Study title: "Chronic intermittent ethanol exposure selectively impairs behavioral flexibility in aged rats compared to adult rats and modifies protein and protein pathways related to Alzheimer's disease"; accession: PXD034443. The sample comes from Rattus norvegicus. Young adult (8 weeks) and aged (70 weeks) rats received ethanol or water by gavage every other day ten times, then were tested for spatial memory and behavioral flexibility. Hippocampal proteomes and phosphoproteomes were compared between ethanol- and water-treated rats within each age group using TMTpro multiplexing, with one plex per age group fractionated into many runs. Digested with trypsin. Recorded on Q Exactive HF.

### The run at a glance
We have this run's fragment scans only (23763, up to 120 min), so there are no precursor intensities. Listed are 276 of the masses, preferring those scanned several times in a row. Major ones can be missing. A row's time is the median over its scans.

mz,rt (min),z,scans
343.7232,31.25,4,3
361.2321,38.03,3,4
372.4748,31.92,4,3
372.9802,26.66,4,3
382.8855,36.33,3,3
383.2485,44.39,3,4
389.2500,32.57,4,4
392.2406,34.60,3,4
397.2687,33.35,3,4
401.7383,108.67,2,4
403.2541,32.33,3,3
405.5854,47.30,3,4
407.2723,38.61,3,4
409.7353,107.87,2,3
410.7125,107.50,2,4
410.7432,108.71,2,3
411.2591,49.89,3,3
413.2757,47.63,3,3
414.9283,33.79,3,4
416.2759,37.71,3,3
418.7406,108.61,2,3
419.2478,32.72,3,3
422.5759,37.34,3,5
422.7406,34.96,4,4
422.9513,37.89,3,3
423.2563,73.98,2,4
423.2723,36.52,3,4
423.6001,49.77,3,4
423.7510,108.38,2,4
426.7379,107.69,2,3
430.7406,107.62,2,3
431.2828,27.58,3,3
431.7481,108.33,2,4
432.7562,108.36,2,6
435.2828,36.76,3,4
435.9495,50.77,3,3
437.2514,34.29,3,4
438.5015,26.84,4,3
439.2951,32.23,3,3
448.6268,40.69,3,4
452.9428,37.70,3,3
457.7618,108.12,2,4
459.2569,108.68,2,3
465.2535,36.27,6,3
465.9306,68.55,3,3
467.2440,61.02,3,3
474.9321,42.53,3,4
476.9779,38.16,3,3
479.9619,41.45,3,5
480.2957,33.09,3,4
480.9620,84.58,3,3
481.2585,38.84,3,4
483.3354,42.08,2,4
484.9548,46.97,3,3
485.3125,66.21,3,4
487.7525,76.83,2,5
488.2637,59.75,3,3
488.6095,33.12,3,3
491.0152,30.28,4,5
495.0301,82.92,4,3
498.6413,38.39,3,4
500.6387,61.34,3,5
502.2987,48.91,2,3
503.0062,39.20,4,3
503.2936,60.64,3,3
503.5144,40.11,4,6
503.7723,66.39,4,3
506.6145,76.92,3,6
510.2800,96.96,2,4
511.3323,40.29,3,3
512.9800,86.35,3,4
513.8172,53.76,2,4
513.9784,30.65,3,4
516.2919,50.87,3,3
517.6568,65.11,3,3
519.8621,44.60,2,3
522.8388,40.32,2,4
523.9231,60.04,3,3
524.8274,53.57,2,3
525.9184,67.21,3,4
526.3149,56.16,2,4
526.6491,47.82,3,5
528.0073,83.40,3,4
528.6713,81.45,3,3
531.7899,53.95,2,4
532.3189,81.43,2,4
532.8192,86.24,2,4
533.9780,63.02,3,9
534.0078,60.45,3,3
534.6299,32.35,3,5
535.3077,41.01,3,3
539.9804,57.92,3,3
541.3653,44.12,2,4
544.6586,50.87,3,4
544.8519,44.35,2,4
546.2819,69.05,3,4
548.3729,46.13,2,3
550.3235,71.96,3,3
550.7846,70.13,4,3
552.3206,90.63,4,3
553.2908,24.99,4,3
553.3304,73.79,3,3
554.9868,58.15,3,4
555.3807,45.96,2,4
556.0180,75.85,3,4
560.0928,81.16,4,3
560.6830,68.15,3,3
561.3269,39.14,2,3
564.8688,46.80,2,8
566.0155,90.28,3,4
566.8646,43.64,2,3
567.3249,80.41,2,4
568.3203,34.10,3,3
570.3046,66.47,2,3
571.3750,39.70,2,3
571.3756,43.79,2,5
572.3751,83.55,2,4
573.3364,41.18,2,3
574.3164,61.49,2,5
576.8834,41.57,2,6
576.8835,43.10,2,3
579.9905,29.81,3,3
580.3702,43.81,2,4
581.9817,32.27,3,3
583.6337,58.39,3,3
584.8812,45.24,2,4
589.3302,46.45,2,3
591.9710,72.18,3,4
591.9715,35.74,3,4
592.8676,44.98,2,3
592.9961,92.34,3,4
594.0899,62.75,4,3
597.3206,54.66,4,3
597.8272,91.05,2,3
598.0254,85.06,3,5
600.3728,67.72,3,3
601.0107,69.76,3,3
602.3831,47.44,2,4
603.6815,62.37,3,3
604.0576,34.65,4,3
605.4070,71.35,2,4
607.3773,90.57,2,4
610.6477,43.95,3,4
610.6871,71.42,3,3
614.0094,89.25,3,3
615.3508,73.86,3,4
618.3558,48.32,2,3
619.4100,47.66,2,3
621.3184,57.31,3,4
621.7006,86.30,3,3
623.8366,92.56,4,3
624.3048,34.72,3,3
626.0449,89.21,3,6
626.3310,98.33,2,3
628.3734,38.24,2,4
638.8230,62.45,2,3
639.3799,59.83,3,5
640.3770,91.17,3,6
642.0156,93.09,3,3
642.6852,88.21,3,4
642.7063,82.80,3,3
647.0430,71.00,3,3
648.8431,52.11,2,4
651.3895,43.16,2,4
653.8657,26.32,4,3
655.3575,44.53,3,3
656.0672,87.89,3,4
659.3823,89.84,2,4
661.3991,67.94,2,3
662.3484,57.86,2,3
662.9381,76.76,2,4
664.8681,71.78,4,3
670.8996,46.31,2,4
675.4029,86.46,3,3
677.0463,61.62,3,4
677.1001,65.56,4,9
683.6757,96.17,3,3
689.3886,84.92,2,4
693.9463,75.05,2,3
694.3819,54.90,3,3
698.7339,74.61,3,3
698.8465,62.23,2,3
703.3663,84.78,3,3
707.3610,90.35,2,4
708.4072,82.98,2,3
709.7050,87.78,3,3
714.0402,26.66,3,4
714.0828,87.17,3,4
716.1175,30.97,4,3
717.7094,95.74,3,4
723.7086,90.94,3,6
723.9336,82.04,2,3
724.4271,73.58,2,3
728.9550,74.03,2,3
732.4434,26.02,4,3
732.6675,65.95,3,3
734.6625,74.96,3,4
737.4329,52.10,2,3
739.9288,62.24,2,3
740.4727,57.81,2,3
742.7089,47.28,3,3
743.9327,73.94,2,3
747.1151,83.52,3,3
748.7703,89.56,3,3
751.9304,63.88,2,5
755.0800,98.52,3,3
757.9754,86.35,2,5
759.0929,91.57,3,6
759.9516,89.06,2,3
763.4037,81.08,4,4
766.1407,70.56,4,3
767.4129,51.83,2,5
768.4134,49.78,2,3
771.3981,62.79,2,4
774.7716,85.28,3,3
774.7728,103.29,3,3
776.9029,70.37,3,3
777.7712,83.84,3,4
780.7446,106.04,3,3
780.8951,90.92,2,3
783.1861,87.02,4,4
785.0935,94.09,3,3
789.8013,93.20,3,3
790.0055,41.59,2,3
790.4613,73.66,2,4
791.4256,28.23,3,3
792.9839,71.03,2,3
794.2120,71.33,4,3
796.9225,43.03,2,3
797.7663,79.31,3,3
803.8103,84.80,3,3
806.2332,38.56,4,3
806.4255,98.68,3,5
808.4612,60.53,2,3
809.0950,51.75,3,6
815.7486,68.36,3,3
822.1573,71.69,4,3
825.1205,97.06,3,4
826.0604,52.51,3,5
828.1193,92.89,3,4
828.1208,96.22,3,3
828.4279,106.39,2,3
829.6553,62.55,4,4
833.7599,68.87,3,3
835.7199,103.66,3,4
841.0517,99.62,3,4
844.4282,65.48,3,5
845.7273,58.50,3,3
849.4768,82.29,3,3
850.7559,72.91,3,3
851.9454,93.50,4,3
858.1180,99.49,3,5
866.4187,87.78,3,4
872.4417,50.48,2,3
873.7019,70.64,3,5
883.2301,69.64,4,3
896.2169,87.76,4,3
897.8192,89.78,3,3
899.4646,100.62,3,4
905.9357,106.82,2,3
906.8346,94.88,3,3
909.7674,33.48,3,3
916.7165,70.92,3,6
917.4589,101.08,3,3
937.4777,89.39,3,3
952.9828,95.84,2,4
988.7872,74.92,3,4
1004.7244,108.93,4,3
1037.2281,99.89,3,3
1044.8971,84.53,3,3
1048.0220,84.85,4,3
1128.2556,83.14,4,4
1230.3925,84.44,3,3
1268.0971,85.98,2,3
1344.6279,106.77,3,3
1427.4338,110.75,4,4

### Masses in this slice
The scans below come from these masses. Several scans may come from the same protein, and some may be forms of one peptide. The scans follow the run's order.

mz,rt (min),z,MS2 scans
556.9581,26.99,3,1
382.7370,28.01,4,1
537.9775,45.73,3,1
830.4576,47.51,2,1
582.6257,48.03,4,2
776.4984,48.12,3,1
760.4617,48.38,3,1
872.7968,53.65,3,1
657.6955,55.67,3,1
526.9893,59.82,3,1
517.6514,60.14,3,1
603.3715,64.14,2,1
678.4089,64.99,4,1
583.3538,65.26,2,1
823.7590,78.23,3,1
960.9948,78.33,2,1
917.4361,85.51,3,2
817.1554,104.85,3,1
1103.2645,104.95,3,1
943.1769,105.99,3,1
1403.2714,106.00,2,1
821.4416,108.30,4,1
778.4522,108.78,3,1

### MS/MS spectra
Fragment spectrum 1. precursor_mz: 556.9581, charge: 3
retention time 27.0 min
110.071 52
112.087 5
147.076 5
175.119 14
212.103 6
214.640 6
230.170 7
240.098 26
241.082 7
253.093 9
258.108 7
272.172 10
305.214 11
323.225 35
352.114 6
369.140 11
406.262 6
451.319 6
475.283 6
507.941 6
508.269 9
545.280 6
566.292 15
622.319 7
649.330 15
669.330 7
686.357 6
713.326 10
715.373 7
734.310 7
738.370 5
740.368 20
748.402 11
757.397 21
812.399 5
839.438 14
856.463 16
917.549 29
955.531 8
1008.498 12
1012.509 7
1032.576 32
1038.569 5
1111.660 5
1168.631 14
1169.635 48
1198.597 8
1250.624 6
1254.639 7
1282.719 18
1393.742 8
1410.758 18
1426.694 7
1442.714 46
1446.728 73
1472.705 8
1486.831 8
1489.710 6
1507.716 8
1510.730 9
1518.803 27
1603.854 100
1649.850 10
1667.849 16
Candidates, best first:
* [TMTpro]-TC[Carbamidomethyl]M[Oxidation]VVAEERPR as its M+1 isotope | firm
Ions assigned: 112.087: imm. R-NH3; 175.119: y1; 214.640: y3++; 272.172: y2; 305.214: tag ion; 406.262: b1; 566.292: b2; 649.330: b3-CH4SO; 669.330: y5-NH3; 686.357: y5; 713.326: b3; 738.370: b10-H2O++; 740.368: y6-NH3; 748.402: b4-CH4SO; 757.397: y6; 812.399: b4; 839.438: y7-NH3; 856.463: y7; 955.531: y8; 1038.569: y9-CH4SO; 1198.597: y10-CH4SO; 1667.849: p

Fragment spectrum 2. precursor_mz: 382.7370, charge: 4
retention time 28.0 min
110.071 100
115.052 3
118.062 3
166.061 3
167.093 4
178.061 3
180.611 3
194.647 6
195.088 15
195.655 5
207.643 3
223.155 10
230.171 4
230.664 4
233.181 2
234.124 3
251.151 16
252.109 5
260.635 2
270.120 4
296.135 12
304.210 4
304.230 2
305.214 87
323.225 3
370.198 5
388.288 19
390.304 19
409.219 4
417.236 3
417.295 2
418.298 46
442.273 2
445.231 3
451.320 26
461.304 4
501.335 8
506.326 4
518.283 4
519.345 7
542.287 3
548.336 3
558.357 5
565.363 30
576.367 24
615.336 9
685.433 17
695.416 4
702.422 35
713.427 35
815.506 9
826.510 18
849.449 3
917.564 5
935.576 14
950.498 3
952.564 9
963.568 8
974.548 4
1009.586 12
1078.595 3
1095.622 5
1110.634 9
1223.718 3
Candidates, best first:
* [TMTpro]-LTGHLHNK[TMTpro] | firm
Ions assigned: 110.071: imm. H; 167.093: internal GH-CO; 195.088: internal GH; 223.155: internal HL-CO; 251.151: internal HL; 252.109: internal HN; 296.135: internal TGH; 305.214: tag ion; 390.304: a1; 409.219: internal TGHL; 418.298: b1; 445.231: internal GHLH; 451.320: y1; 501.335: b2-H2O; 519.345: b2; 548.336: y2-NH3; 558.357: b3-H2O; 565.363: y2; 576.367: b3; 685.433: a4; 695.416: b4-H2O; 702.422: y3; 713.427: b4; 815.506: y4; 826.510: b5; 935.576: a6; 952.564: y5; 963.568: b6; 1009.586: y6; 1110.634: y7

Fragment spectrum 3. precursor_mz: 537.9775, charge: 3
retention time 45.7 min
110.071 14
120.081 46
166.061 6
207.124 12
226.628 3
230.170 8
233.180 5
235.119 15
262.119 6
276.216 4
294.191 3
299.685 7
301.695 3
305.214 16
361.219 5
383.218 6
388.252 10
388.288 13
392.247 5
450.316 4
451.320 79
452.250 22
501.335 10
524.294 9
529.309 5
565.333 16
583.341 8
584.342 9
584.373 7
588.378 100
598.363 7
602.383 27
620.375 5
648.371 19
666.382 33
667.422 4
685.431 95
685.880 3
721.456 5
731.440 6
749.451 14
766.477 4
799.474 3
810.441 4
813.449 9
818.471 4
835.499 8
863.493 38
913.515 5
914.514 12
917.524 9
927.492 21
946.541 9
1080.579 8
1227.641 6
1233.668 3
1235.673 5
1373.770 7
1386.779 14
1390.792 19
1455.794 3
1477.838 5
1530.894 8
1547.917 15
Candidates, best first:
* [TMTpro]-M[Oxidation]LTFNPHK[TMTpro] | firm
Ions assigned: 110.071: imm. H; 120.081: imm. F; 207.124: internal PH-CO; 235.119: internal PH; 262.119: internal FN; 305.214: tag ion; 451.320: y1; 452.250: b1; 501.335: b2-CH4SO; 524.294: y6++; 565.333: b2; 588.378: y2; 602.383: b3-CH4SO; 648.371: b3-H2O; 666.382: b3; 667.422: y3-H2O; 685.431: y3; 749.451: b4-CH4SO; 799.474: y4; 813.449: b4; 863.493: b5-CH4SO; 927.492: b5; 946.541: y5

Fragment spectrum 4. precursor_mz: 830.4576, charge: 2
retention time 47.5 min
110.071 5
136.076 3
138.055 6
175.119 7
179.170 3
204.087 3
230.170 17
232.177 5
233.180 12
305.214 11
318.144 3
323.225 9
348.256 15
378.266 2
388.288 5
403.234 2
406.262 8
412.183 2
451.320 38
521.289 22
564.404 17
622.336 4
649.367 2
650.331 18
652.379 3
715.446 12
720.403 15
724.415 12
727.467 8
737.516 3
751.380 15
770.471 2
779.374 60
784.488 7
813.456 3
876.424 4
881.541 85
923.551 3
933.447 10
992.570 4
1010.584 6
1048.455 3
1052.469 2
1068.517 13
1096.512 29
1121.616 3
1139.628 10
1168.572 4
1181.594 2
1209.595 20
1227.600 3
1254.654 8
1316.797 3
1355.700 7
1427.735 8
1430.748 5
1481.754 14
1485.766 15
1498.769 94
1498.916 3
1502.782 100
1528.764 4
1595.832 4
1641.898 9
Candidates, best first:
* [TMTpro]-TDEEPGYIK[TMTpro] | firm
Ions assigned: 136.076: imm. Y; 305.214: tag ion; 318.144: internal PGY; 378.266: a1; 406.262: b1; 451.320: y1; 521.289: b2; 564.404: y2; 622.336: a3; 650.331: b3; 727.467: y3; 751.380: a4; 779.374: b4; 784.488: y4; 876.424: b5; 881.541: y5; 933.447: b6; 992.570: y6-H2O; 1010.584: y6; 1068.517: a7; 1096.512: b7; 1121.616: y7-H2O; 1139.628: y7; 1181.594: a8; 1209.595: b8; 1254.654: y8

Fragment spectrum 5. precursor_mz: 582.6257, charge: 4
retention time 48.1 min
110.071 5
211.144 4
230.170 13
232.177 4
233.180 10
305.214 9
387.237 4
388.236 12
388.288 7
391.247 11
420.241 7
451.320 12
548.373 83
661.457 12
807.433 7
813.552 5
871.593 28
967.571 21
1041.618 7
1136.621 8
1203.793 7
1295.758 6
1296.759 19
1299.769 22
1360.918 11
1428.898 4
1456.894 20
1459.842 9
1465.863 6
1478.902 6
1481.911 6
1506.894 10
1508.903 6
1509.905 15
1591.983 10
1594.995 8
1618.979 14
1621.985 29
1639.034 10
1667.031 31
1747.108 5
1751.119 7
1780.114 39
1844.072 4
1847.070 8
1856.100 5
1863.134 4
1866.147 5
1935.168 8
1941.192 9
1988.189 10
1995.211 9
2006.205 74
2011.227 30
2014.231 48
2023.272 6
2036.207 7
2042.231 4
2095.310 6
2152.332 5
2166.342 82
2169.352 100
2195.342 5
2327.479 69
Candidates, best first:
* [TMTpro]-DK[TMTpro]DGK[TMTpro]PLLPK[TMTpro] | firm
Ions assigned: 305.214: tag ion; 420.241: b1; 451.320: y1; 548.373: y2; 661.457: y3; 871.593: y5; 967.571: b3; 1360.918: y7; 1428.898: a5; 1456.894: b5; 1639.034: a7; 1667.031: b7; 1780.114: b8; 2327.479: p

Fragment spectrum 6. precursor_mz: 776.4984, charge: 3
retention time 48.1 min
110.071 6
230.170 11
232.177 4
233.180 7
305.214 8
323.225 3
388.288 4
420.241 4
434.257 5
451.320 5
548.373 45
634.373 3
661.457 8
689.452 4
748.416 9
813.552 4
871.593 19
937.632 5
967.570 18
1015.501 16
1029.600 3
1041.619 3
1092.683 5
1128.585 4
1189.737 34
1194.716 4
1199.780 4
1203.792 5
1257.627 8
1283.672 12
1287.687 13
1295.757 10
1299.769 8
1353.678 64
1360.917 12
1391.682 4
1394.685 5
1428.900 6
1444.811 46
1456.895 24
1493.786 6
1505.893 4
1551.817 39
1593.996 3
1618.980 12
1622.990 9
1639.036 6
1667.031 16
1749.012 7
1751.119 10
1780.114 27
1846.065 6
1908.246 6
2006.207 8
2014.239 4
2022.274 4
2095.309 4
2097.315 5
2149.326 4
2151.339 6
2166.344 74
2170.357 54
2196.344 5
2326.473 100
Same neutral mass as scan 5, at another charge and at about the same time. The peaks in common include scan 5's b5, b7, b8, y1, y2, y3, y5 and y7.
Candidates, best first:
* [TMTpro]-DK[TMTpro]DGK[TMTpro]PLLPK[TMTpro] | firm
Ions assigned: 305.214: tag ion; 420.241: b1; 451.320: y1; 548.373: y2; 661.457: y3; 871.593: y5; 967.570: b3; 1360.917: y7; 1428.900: a5; 1456.895: b5; 1639.036: a7; 1667.031: b7; 1780.114: b8; 1908.246: y9

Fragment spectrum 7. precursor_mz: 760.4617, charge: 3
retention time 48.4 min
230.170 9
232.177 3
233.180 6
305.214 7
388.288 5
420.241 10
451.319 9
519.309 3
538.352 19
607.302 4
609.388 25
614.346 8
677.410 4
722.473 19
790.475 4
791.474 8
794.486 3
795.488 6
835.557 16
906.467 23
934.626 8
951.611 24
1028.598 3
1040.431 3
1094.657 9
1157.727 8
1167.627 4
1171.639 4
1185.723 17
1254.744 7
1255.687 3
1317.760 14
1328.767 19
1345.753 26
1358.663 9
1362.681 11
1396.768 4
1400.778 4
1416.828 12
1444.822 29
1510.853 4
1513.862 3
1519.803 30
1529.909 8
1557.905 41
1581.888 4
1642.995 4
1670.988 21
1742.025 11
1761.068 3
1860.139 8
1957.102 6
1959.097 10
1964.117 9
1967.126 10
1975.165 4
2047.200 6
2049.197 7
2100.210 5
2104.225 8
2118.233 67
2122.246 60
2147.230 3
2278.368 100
Candidates, best first:
* [TMTpro]-DVK[TMTpro]PHC[Carbamidomethyl]VLLASK[TMTpro] | firm
Ions assigned: 305.214: tag ion; 420.241: b1; 451.319: y1; 519.309: b2; 538.352: y2; 607.302: internal PHC[Carbamidomethyl]VL; 609.388: y3; 722.473: y4; 835.557: y5; 934.626: y6; 951.611: b3; 1094.657: y7; 1157.727: a5; 1185.723: b5; 1317.760: a6; 1328.767: y9; 1345.753: b6; 1416.828: a7; 1444.822: b7; 1529.909: a8; 1557.905: b8; 1642.995: a9; 1670.988: b9; 1742.025: b10; 1761.068: y10; 1860.139: y11

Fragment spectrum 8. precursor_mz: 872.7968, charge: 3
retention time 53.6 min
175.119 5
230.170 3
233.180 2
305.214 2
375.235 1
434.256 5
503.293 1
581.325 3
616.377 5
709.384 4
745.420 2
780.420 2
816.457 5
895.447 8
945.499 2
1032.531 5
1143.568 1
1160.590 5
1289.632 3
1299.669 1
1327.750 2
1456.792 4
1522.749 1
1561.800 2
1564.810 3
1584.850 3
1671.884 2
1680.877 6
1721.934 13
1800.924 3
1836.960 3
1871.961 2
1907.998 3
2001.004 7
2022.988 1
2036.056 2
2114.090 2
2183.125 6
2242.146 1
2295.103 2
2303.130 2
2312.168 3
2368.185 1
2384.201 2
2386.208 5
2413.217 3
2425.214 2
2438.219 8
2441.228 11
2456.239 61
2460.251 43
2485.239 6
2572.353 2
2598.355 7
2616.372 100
Candidates, best first:
* [TMTpro]-EFQADK[TMTpro]EQSEAELQTVR | firm
Ions assigned: 175.119: y1; 305.214: tag ion; 375.235: y3; 434.256: b1; 503.293: y4; 581.325: b2; 616.377: y5; 709.384: b3; 745.420: y6; 780.420: b4; 816.457: y7; 895.447: b5; 945.499: y8; 1032.531: y9; 1143.568: y10-NH3; 1160.590: y10; 1289.632: y11; 1327.750: b6; 1456.792: b7; 1584.850: b8; 1671.884: b9; 1721.934: y12; 1800.924: b10; 1836.960: y13; 1871.961: b11; 1907.998: y14; 2001.004: b12; 2036.056: y15; 2114.090: b13; 2183.125: y16; 2242.146: b14; 2616.372: p

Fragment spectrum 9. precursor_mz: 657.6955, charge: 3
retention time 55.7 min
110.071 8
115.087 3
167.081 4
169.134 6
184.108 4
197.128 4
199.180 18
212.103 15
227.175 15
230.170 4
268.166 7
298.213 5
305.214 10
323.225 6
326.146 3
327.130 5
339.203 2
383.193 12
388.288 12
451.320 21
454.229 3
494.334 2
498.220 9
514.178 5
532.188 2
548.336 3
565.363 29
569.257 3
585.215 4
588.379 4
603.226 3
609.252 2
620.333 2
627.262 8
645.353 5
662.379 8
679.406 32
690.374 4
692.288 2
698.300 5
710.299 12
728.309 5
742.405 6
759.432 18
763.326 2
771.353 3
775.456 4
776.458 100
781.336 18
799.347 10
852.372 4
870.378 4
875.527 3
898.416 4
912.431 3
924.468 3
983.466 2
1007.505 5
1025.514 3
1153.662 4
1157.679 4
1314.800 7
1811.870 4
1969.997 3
Candidates, best first:
* LIAPVADDETAVPNNK[TMTpro] | firm
Ions assigned: 169.134: internal PV-CO; 184.108: internal PN-CO; 197.128: internal PV; 199.180: a2; 212.103: internal PN; 227.175: b2; 268.166: internal APV; 298.213: b3; 305.214: tag ion; 326.146: internal PNN; 339.203: internal APVA; 383.193: internal PVAD; 451.320: y1; 494.334: b5; 498.220: internal PVADD; 548.336: y2-NH3; 627.262: internal PVADDE; 679.406: y3; 759.432: y4-NH3; 776.458: y4; 875.527: y5; 924.468: b9; 1007.505: b10-H2O; 1025.514: b10

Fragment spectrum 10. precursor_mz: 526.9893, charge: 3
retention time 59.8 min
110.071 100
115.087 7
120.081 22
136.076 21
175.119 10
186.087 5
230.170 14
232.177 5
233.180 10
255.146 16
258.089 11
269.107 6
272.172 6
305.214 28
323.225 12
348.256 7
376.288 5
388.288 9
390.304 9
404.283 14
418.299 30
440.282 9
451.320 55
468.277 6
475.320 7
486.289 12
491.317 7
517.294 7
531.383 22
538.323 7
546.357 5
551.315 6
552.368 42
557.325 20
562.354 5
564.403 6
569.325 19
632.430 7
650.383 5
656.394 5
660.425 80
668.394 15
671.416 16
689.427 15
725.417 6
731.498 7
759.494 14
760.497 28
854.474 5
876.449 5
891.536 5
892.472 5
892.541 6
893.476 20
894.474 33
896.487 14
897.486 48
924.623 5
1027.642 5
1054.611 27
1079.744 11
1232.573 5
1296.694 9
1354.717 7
Candidates, best first:
* [TMTpro]-ILEVMHTK[TMTpro] | firm
Ions assigned: 110.071: imm. H; 305.214: tag ion; 390.304: a1; 418.299: b1; 451.320: y1; 531.383: b2; 552.368: y2; 632.430: a3; 660.425: b3; 671.416: y3-H2O; 689.427: y3; 731.498: a4; 759.494: b4

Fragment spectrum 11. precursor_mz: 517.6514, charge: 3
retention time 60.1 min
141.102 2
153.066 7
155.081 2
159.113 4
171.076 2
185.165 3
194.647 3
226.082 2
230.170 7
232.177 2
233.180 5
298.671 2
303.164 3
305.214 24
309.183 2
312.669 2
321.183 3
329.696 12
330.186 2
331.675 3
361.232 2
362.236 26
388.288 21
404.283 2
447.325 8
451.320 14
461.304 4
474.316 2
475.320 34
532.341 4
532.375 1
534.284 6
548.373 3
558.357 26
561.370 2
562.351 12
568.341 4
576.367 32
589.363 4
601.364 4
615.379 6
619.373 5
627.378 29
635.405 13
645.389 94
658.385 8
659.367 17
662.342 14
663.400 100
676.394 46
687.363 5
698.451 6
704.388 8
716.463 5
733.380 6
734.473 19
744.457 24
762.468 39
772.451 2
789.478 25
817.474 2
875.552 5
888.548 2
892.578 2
Candidates, best first:
* [TMTpro]-GLTSVIN[Ammonia-loss]QK[TMTpro] | fair
Ions assigned: 226.082: internal N[Ammonia-loss]Q; 305.214: tag ion; 330.186: y3-NH3++; 362.236: b1; 447.325: a2; 451.320: y1; 475.320: b2; 548.373: a3; 558.357: b3-H2O; 561.370: y2-H2O; 562.351: y2-NH3; 576.367: b3; 635.405: a4; 645.389: b4-H2O; 658.385: y3-H2O; 659.367: y3-NH3; 663.400: b4; 676.394: y3; 734.473: a5; 744.457: b5-H2O; 762.468: b5; 772.451: y4-NH3; 789.478: y4; 875.552: b6; 888.548: y5

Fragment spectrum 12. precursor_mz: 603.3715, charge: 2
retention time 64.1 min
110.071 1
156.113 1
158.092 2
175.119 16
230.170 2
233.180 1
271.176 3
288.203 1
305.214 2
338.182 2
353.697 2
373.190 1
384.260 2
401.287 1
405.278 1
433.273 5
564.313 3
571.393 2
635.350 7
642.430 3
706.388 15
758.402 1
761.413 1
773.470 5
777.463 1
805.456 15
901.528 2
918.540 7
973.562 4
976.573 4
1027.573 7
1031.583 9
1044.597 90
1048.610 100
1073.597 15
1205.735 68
Candidates, best first:
* [TMTpro]-QMAAVLLR | firm
Ions assigned: 158.092: y1-NH3; 175.119: y1; 271.176: y2-NH3; 288.203: y2; 305.214: tag ion; 373.190: internal MAAV; 384.260: y3-NH3; 401.287: y3; 405.278: a1; 433.273: b1; 564.313: b2; 571.393: y5; 635.350: b3; 642.430: y6; 706.388: b4; 773.470: y7; 777.463: a5; 805.456: b5; 918.540: b6; 1205.735: p

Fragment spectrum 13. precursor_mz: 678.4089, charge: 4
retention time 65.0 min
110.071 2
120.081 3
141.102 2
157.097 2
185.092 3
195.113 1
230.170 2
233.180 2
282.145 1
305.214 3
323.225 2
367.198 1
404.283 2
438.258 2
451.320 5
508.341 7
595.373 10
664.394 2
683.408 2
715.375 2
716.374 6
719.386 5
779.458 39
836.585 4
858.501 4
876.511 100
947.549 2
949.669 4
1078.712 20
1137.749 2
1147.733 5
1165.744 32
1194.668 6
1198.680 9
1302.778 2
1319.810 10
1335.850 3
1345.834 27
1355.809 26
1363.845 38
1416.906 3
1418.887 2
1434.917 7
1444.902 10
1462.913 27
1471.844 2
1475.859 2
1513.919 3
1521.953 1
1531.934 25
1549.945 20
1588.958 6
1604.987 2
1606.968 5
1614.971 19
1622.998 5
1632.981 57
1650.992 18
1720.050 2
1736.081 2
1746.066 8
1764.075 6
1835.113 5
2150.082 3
Candidates, best first:
* [TMTpro]-VK[TMTpro]LESPTVSTLAPPSSGK[TMTpro] | firm
Ions assigned: 157.097: internal SP-CO; 185.092: internal SP; 195.113: internal PP; 282.145: internal PPS; 305.214: tag ion; 404.283: b1; 451.320: y1; 508.341: y2; 595.373: y3; 664.394: y4-H2O; 779.458: y5; 836.585: b2; 858.501: y6-H2O; 876.511: y6; 947.549: y7; 949.669: b3; 1078.712: b4; 1137.749: a5; 1147.733: b5-H2O; 1165.744: b5; 1335.850: a7; 1345.834: b7-H2O; 1355.809: p++; 1363.845: b7; 1434.917: a8; 1444.902: b8-H2O; 1462.913: b8; 1521.953: a9; 1531.934: b9-H2O; 1549.945: b9; 1622.998: a10; 1632.981: b10-H2O; 1650.992: b10; 1736.081: a11; 1746.066: b11-H2O; 1764.075: b11; 1835.113: b12

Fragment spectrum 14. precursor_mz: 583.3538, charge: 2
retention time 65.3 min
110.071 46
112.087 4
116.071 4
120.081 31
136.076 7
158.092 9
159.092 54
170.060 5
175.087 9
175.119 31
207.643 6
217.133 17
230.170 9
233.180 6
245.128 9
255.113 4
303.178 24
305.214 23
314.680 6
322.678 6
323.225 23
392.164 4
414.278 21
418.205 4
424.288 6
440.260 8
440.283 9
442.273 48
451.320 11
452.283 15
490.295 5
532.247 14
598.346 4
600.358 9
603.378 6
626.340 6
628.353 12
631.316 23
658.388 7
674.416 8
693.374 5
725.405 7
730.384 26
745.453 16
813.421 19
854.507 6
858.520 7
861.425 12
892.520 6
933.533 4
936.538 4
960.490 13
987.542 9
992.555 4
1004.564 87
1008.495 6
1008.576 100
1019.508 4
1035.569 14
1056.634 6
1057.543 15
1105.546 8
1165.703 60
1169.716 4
Candidates, best first:
* [TMTpro]-NALAAFVR | good
Ions assigned: 112.087: imm. R-NH3; 120.081: imm. F; 158.092: y1-NH3; 175.119: y1; 305.214: tag ion; 490.295: b2; 603.378: b3; 674.416: b4; 745.453: b5; 892.520: b6; 1165.703: p

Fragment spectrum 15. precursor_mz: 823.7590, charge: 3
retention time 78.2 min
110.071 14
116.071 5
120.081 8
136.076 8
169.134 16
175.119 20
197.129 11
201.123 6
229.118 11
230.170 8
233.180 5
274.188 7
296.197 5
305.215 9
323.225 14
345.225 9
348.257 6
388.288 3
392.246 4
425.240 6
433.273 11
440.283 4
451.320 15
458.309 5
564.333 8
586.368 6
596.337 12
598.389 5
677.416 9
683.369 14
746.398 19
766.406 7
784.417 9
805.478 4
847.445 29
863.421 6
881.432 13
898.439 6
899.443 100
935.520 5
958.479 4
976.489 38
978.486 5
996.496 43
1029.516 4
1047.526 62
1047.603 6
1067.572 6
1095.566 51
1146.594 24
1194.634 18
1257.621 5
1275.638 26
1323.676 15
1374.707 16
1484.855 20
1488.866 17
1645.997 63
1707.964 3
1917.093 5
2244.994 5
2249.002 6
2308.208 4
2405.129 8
Candidates, best first:
* [TMTpro]-QYSTDPVVEVAETC[Carbamidomethyl]QLAVR | firm
Ions assigned: 136.076: imm. Y; 169.134: internal PV-CO; 175.119: y1; 197.129: internal PV; 201.123: internal VE-CO; 229.118: internal VE; 274.188: y2; 296.197: internal PVV; 305.215: tag ion; 345.225: y3; 425.240: internal PVVE; 433.273: b1; 458.309: y4; 586.368: y5; 596.337: b2; 683.369: b3; 746.398: y6; 766.406: b4-H2O; 784.417: b4; 847.445: y7; 881.432: b5-H2O; 899.443: b5; 958.479: y8-H2O; 976.489: y8; 978.486: b6-H2O; 996.496: b6; 1029.516: y9-H2O; 1047.526: y9; 1067.572: a7; 1095.566: b7; 1146.594: y10; 1194.634: b8; 1257.621: y11-H2O; 1275.638: y11; 1323.676: b9; 1374.707: y12

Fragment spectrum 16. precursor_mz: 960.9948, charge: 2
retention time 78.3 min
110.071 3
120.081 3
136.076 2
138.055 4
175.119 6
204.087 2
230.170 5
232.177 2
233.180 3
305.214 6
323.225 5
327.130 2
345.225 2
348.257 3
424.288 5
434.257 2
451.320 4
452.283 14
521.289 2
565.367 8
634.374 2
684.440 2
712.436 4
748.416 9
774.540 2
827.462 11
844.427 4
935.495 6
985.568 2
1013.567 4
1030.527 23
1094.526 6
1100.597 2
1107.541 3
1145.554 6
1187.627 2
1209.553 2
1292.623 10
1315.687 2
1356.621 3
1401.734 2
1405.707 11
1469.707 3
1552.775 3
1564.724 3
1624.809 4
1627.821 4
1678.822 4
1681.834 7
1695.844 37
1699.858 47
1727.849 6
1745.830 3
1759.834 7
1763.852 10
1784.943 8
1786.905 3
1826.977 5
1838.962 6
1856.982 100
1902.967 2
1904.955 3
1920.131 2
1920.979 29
Candidates, best first:
* [TMTpro]-FLFDSVSSQNM[Oxidation]GLR | firm
Ions assigned: 120.081: imm. F; 175.119: y1; 305.214: tag ion; 345.225: y3; 424.288: a1; 452.283: b1; 565.367: b2; 684.440: a3; 712.436: b3; 827.462: b4; 844.427: y8-CH4SO; 985.568: a6; 1013.567: b6; 1030.527: y10-CH4SO; 1094.526: y10; 1100.597: b7; 1145.554: y11-CH4SO; 1187.627: b8; 1209.553: y11; 1292.623: y12-CH4SO; 1315.687: b9; 1356.621: y12; 1405.707: y13-CH4SO; 1469.707: y13; 1920.979: p

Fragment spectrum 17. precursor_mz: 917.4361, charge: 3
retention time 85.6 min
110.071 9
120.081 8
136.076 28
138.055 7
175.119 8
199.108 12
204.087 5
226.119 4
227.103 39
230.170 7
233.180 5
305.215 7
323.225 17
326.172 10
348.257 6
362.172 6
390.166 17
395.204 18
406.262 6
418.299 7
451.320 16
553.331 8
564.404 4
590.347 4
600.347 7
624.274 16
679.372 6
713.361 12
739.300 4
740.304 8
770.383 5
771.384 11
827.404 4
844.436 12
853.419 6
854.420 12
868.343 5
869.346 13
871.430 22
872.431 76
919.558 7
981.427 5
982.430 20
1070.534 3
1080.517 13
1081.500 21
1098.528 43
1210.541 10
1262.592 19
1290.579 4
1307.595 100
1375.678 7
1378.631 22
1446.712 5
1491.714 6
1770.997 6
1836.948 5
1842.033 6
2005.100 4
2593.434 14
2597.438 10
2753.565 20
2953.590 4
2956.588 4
Candidates, best first:
* [TMTpro]-TFC[Carbamidomethyl]GTPEYLAPEVLEDNDYGR | firm
Ions assigned: 120.081: imm. F; 136.076: imm. Y; 175.119: y1; 305.215: tag ion; 326.172: internal PEV; 390.166: internal PEY; 395.204: y3; 406.262: b1; 553.331: b2; 624.274: y5; 713.361: b3; 739.300: y6; 770.383: b4; 853.419: b5-H2O; 868.343: y7; 871.430: b5; 981.427: y8

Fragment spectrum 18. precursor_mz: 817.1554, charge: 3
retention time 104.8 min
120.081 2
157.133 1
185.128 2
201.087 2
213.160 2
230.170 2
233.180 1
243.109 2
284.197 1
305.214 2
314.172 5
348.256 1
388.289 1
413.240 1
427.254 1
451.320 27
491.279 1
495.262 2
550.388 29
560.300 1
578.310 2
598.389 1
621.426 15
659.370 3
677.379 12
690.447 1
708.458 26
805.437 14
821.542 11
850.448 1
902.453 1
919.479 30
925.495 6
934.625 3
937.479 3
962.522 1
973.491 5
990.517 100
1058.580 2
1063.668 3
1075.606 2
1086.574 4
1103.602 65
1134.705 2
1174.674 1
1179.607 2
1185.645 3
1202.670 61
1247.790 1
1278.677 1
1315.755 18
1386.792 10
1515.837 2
Candidates, best first:
* [TMTpro]-GESVQNALVLAELLSAVK[TMTpro] | firm
Ions assigned: 157.133: internal AL-CO; 185.128: internal AL; 201.087: internal AE; 213.160: internal LV; 243.109: internal QN; 284.197: internal ALV; 305.214: tag ion; 314.172: internal LAE; 413.240: internal VLAE; 427.254: internal LAEL; 451.320: y1; 491.279: b2; 550.388: y2; 560.300: b3-H2O; 578.310: b3; 621.426: y3; 659.370: b4-H2O; 677.379: b4; 690.447: y4-H2O; 708.458: y4; 805.437: b5; 821.542: y5; 902.453: b6-NH3; 919.479: b6; 934.625: y6; 962.522: a7; 973.491: b7-NH3; 990.517: b7; 1063.668: y7; 1075.606: a8; 1086.574: b8-NH3; 1103.602: b8; 1134.705: y8; 1174.674: a9; 1185.645: b9-NH3; 1202.670: b9; 1247.790: y9; 1315.755: b10; 1386.792: b11; 1515.837: b12

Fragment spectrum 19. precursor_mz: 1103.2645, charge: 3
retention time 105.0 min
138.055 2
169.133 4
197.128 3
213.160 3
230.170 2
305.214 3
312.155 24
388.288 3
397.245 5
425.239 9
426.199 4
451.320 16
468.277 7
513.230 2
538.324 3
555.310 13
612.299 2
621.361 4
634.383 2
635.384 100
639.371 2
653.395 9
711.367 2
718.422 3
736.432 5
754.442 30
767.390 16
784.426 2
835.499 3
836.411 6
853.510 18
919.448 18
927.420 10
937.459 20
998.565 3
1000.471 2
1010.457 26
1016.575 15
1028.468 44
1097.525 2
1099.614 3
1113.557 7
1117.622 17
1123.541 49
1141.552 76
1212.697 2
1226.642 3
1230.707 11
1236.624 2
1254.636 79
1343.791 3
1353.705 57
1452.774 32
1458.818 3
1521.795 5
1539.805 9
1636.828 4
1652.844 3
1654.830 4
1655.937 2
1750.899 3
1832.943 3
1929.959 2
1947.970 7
Candidates, best first:
* [TMTpro]-YSPDC[Carbamidomethyl]TIIVVSNPVDILTYVTW[Oxidation]K[TMTpro] | good
Ions assigned: 169.133: internal PV-CO; 197.128: internal PV; 213.160: internal IV; 305.214: tag ion; 312.155: internal PVD; 425.239: internal PVDI; 426.199: internal NPVD; 451.320: y1; 468.277: b1; 538.324: internal PVDIL; 555.310: b2; 635.384: y2-H2O; 639.371: internal PVDILT; 653.395: y2; 736.432: y3-H2O; 754.442: y3; 767.390: b4; 835.499: y4-H2O; 853.510: y4; 927.420: b5; 998.565: y5-H2O; 1000.471: a6; 1010.457: b6-H2O; 1016.575: y5; 1028.468: b6; 1099.614: y6-H2O; 1113.557: a7; 1117.622: y6; 1123.541: b7-H2O; 1141.552: b7; 1212.697: y7-H2O; 1226.642: a8; 1230.707: y7; 1236.624: b8-H2O; 1254.636: b8; 1343.791: y8; 1353.705: b9; 1452.774: b10; 1458.818: y9; 1521.795: b11-H2O; 1539.805: b11; 1636.828: b12-NH3; 1750.899: b13; 1832.943: b14-NH3; 1947.970: b15-NH3

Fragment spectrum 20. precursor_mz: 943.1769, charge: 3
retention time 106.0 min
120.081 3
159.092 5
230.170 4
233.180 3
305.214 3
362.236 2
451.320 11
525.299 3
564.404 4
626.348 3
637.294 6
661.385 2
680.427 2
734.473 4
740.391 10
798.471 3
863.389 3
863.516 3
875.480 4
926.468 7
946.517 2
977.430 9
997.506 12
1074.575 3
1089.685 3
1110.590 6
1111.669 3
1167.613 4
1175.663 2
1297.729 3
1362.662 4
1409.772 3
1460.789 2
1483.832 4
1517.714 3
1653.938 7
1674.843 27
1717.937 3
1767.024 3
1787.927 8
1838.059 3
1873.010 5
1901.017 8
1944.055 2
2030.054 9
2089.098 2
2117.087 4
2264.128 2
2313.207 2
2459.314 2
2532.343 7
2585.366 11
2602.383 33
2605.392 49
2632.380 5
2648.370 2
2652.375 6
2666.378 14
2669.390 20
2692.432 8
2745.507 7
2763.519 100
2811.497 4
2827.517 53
Candidates, best first:
* [TMTpro]-GYTNWAIGLSVADLIESM[Oxidation]LK[TMTpro], carrying a sodium ion in place of a proton (+21.982 Da) at an undetermined site | good
Ions assigned: 159.092: imm. W; 305.214: tag ion; 362.236: b1; 451.320: y1; 525.299: b2; 564.404: y2; 626.348: b3; 734.473: y4-CH4SO; 740.391: b4; 798.471: y4; 863.516: y5-CH4SO; 926.468: b5; 997.506: b6; 1089.685: y7-CH4SO; 1110.590: b7; 1167.613: b8; 1297.729: y9-CH4SO; 1460.789: y10; 1483.832: y11-CH4SO; 1653.938: y13-CH4SO; 1674.843: b13; 1717.937: y13; 1767.024: y14-CH4SO; 1787.927: b14; 1838.059: y15-CH4SO; 1873.010: a15; 1901.017: b15; 2030.054: b16; 2089.098: a17; 2117.087: b17; 2264.128: b18; 2313.207: b19-CH4SO; 2827.517: p

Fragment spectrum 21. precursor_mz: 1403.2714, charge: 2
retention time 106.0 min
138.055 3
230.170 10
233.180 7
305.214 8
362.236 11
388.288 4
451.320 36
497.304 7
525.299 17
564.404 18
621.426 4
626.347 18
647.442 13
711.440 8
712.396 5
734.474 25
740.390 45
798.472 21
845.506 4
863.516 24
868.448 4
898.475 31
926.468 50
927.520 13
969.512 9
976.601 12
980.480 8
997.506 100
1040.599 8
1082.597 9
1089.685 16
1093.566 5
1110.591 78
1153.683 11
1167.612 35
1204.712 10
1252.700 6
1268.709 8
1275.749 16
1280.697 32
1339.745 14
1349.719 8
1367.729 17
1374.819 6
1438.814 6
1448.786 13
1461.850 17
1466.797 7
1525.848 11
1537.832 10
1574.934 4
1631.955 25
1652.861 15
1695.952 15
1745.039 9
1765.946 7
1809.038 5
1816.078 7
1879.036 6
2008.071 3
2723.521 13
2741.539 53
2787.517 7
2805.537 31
Relative to scan 20, this peptide measures about 21.98 Da lighter. Recurring here: that scan's b4, b5, b6, b7, b8, y1, y2 and y4. Shifted by that mass: that scan's b13 to 1652.861, b14 to 1765.946, b15 to 1879.036, b16 to 2008.071, y10 to 1438.814.
Candidates, best first:
* [TMTpro]-GYTNWAIGLSVADLIESM[Oxidation]LK[TMTpro] | firm
Ions assigned: 305.214: tag ion; 362.236: b1; 451.320: y1; 497.304: a2; 525.299: b2; 564.404: y2; 626.347: b3; 647.442: y3-CH4SO; 711.440: y3; 712.396: a4; 734.474: y4-CH4SO; 740.390: b4; 798.472: y4; 863.516: y5-CH4SO; 898.475: a5; 926.468: b5; 927.520: y5; 969.512: a6; 976.601: y6-CH4SO; 980.480: b6-NH3; 997.506: b6; 1040.599: y6; 1082.597: a7; 1089.685: y7-CH4SO; 1093.566: b7-NH3; 1110.591: b7; 1153.683: y7; 1167.612: b8; 1204.712: y8-CH4SO; 1252.700: a9; 1268.709: y8; 1275.749: y9-CH4SO; 1280.697: b9; 1339.745: y9; 1349.719: b10-H2O; 1367.729: b10; 1374.819: y10-CH4SO; 1438.814: y10; 1448.786: b11-H2O; 1461.850: y11-CH4SO; 1466.797: b11; 1525.848: y11; 1537.832: b12; 1574.934: y12-CH4SO; 1631.955: y13-CH4SO; 1652.861: b13; 1695.952: y13; 1745.039: y14-CH4SO; 1765.946: b14; 1809.038: y14; 1816.078: y15-CH4SO; 1879.036: b15; 2008.071: b16; 2805.537: p

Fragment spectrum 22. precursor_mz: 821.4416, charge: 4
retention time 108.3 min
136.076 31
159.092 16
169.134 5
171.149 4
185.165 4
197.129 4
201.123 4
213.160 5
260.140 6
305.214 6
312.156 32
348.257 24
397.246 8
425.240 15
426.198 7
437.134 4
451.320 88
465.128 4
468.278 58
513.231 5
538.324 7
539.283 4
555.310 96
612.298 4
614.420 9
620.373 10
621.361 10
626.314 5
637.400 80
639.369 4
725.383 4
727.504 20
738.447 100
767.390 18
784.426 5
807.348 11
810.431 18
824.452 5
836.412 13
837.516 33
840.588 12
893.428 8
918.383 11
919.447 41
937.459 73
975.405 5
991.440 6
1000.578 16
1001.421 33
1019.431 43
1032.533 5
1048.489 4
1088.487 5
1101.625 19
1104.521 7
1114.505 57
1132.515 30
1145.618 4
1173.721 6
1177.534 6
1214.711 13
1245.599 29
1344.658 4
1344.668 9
Relative to scan 19, the neutral mass is about 25.03 Da lighter. Recurring here: that scan's b1, b2, b4 and y1.
Candidates, best first:
* [TMTpro]-YSPDC[Trioxidation]TIIVVSNPVDILTYVTWK[TMTpro] | good
Ions assigned: 136.076: imm. Y; 159.092: imm. W; 169.134: internal PV-CO; 185.165: internal IV-CO; 197.129: internal PV; 201.123: internal VT; 213.160: internal IV; 305.214: tag ion; 312.156: internal PVD; 425.240: internal PVDI; 426.198: internal NPVD; 451.320: y1; 465.128: internal PDC[Trioxidation]T; 468.278: b1; 538.324: internal PVDIL; 555.310: b2; 620.373: y2-NH3; 637.400: y2; 639.369: internal PVDILT; 738.447: y3; 767.390: b4; 837.516: y4; 918.383: b5; 991.440: a6; 1000.578: y5; 1001.421: b6-H2O; 1019.431: b6; 1101.625: y6; 1104.521: a7; 1114.505: b7-H2O; 1132.515: b7; 1214.711: y7; 1245.599: b8; 1344.668: b9

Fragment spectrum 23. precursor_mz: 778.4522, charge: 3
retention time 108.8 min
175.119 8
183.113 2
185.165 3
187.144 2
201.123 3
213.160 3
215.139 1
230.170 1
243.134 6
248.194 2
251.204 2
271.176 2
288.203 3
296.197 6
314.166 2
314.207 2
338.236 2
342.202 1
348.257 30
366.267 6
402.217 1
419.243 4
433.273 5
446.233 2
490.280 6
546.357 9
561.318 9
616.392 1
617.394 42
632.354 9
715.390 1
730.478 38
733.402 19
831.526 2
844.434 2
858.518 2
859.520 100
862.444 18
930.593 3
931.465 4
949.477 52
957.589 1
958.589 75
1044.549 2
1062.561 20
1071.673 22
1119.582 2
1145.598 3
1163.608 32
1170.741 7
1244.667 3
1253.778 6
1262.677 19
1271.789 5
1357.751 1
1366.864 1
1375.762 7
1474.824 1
Candidates, best first:
* [TMTpro]-QLALEVIVTLSETAAAMLR | firm
Ions assigned: 175.119: y1; 183.113: internal VT-H2O; 185.165: internal VI-CO; 187.144: internal TL-CO; 201.123: internal VT; 213.160: internal VI; 215.139: internal TL; 243.134: internal LE; 271.176: y2-NH3; 288.203: y2; 296.197: internal IVT-H2O; 314.207: internal IVT; 342.202: internal LEV; 402.217: y3-NH3; 419.243: y3; 433.273: b1; 490.280: y4; 546.357: b2; 561.318: y5; 617.394: b3; 632.354: y6; 715.390: y7-H2O; 730.478: b4; 733.402: y7; 831.526: a5; 844.434: y8-H2O; 859.520: b5; 862.444: y8; 930.593: a6; 931.465: y9-H2O; 949.477: y9; 958.589: b6; 1044.549: y10-H2O; 1062.561: y10; 1071.673: b7; 1145.598: y11-H2O; 1163.608: y11; 1170.741: b8; 1244.667: y12-H2O; 1253.778: b9-H2O; 1262.677: y12; 1271.789: b9; 1357.751: y13-H2O; 1366.864: b10-H2O; 1375.762: y13; 1474.824: y14

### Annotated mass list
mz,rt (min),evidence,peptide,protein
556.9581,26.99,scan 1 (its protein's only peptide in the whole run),[TMTpro]-TC[Carbamidomethyl]M[Oxidation]VVAEERPR as its M+1 isotope,Dip2a (rests on one peptide)
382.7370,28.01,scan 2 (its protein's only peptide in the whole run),[TMTpro]-LTGHLHNK[TMTpro],Gpn1 (rests on one peptide)
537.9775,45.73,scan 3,[TMTpro]-M[Oxidation]LTFNPHK[TMTpro],Mapk1
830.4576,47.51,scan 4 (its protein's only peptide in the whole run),[TMTpro]-TDEEPGYIK[TMTpro],Grin2b (rests on one peptide)
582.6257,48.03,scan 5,[TMTpro]-DK[TMTpro]DGK[TMTpro]PLLPK[TMTpro],Cast
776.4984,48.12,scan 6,[TMTpro]-DK[TMTpro]DGK[TMTpro]PLLPK[TMTpro],Cast
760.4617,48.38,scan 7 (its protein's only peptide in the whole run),[TMTpro]-DVK[TMTpro]PHC[Carbamidomethyl]VLLASK[TMTpro],Cask (rests on one peptide)
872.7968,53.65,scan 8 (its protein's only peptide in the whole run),[TMTpro]-EFQADK[TMTpro]EQSEAELQTVR,Calcoco1 (rests on one peptide)
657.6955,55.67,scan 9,LIAPVADDETAVPNNK[TMTpro],Ldhb
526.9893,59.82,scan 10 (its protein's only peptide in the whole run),[TMTpro]-ILEVMHTK[TMTpro],Dock11 (rests on one peptide)
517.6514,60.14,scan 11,[TMTpro]-GLTSVIN[Ammonia-loss]QK[TMTpro] (uncertain),"Ldhb, if the peptide is right"
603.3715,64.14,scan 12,[TMTpro]-QMAAVLLR,Ipo5
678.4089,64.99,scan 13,[TMTpro]-VK[TMTpro]LESPTVSTLAPPSSGK[TMTpro],Pycr2
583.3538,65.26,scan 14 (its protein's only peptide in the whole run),[TMTpro]-NALAAFVR,Gnpat (rests on one peptide)
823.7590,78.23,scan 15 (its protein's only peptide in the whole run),[TMTpro]-QYSTDPVVEVAETC[Carbamidomethyl]QLAVR,Dohh (rests on one peptide)
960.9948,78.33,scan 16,[TMTpro]-FLFDSVSSQNM[Oxidation]GLR,Ipo5
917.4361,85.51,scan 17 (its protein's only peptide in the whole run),[TMTpro]-TFC[Carbamidomethyl]GTPEYLAPEVLEDNDYGR,Akt3 (or a close relative) (rests on one peptide)
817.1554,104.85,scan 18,[TMTpro]-GESVQNALVLAELLSAVK[TMTpro],Tmem87a
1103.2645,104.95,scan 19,[TMTpro]-YSPDC[Carbamidomethyl]TIIVVSNPVDILTYVTW[Oxidation]K[TMTpro],Ldhb
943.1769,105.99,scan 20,[TMTpro]-GYTNWAIGLSVADLIESM[Oxidation]LK[TMTpro] with a sodium ion in place of a proton (+21.982 Da); the site is not settled,Ldhb
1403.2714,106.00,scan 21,[TMTpro]-GYTNWAIGLSVADLIESM[Oxidation]LK[TMTpro],Ldhb
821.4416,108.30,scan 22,[TMTpro]-YSPDC[Trioxidation]TIIVVSNPVDILTYVTWK[TMTpro],Ldhb
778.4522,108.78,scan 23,[TMTpro]-QLALEVIVTLSETAAAMLR,Ipo5

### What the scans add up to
- Scans 9, 19, 20, 21 and 22: 3 peptides of L-lactate dehydrogenase B chain (Ldhb, P42123). These scans cover residues 8-23, 128-150 and 247-266 of its 334 residues. Scan 11 may belong here too.
- Scans 12, 16 and 23: 3 peptides of Importin 5 (Ipo5, A0ABK0LAL4). These scans cover residues 205-212, 280-293 and 422-440 of its 1242 residues.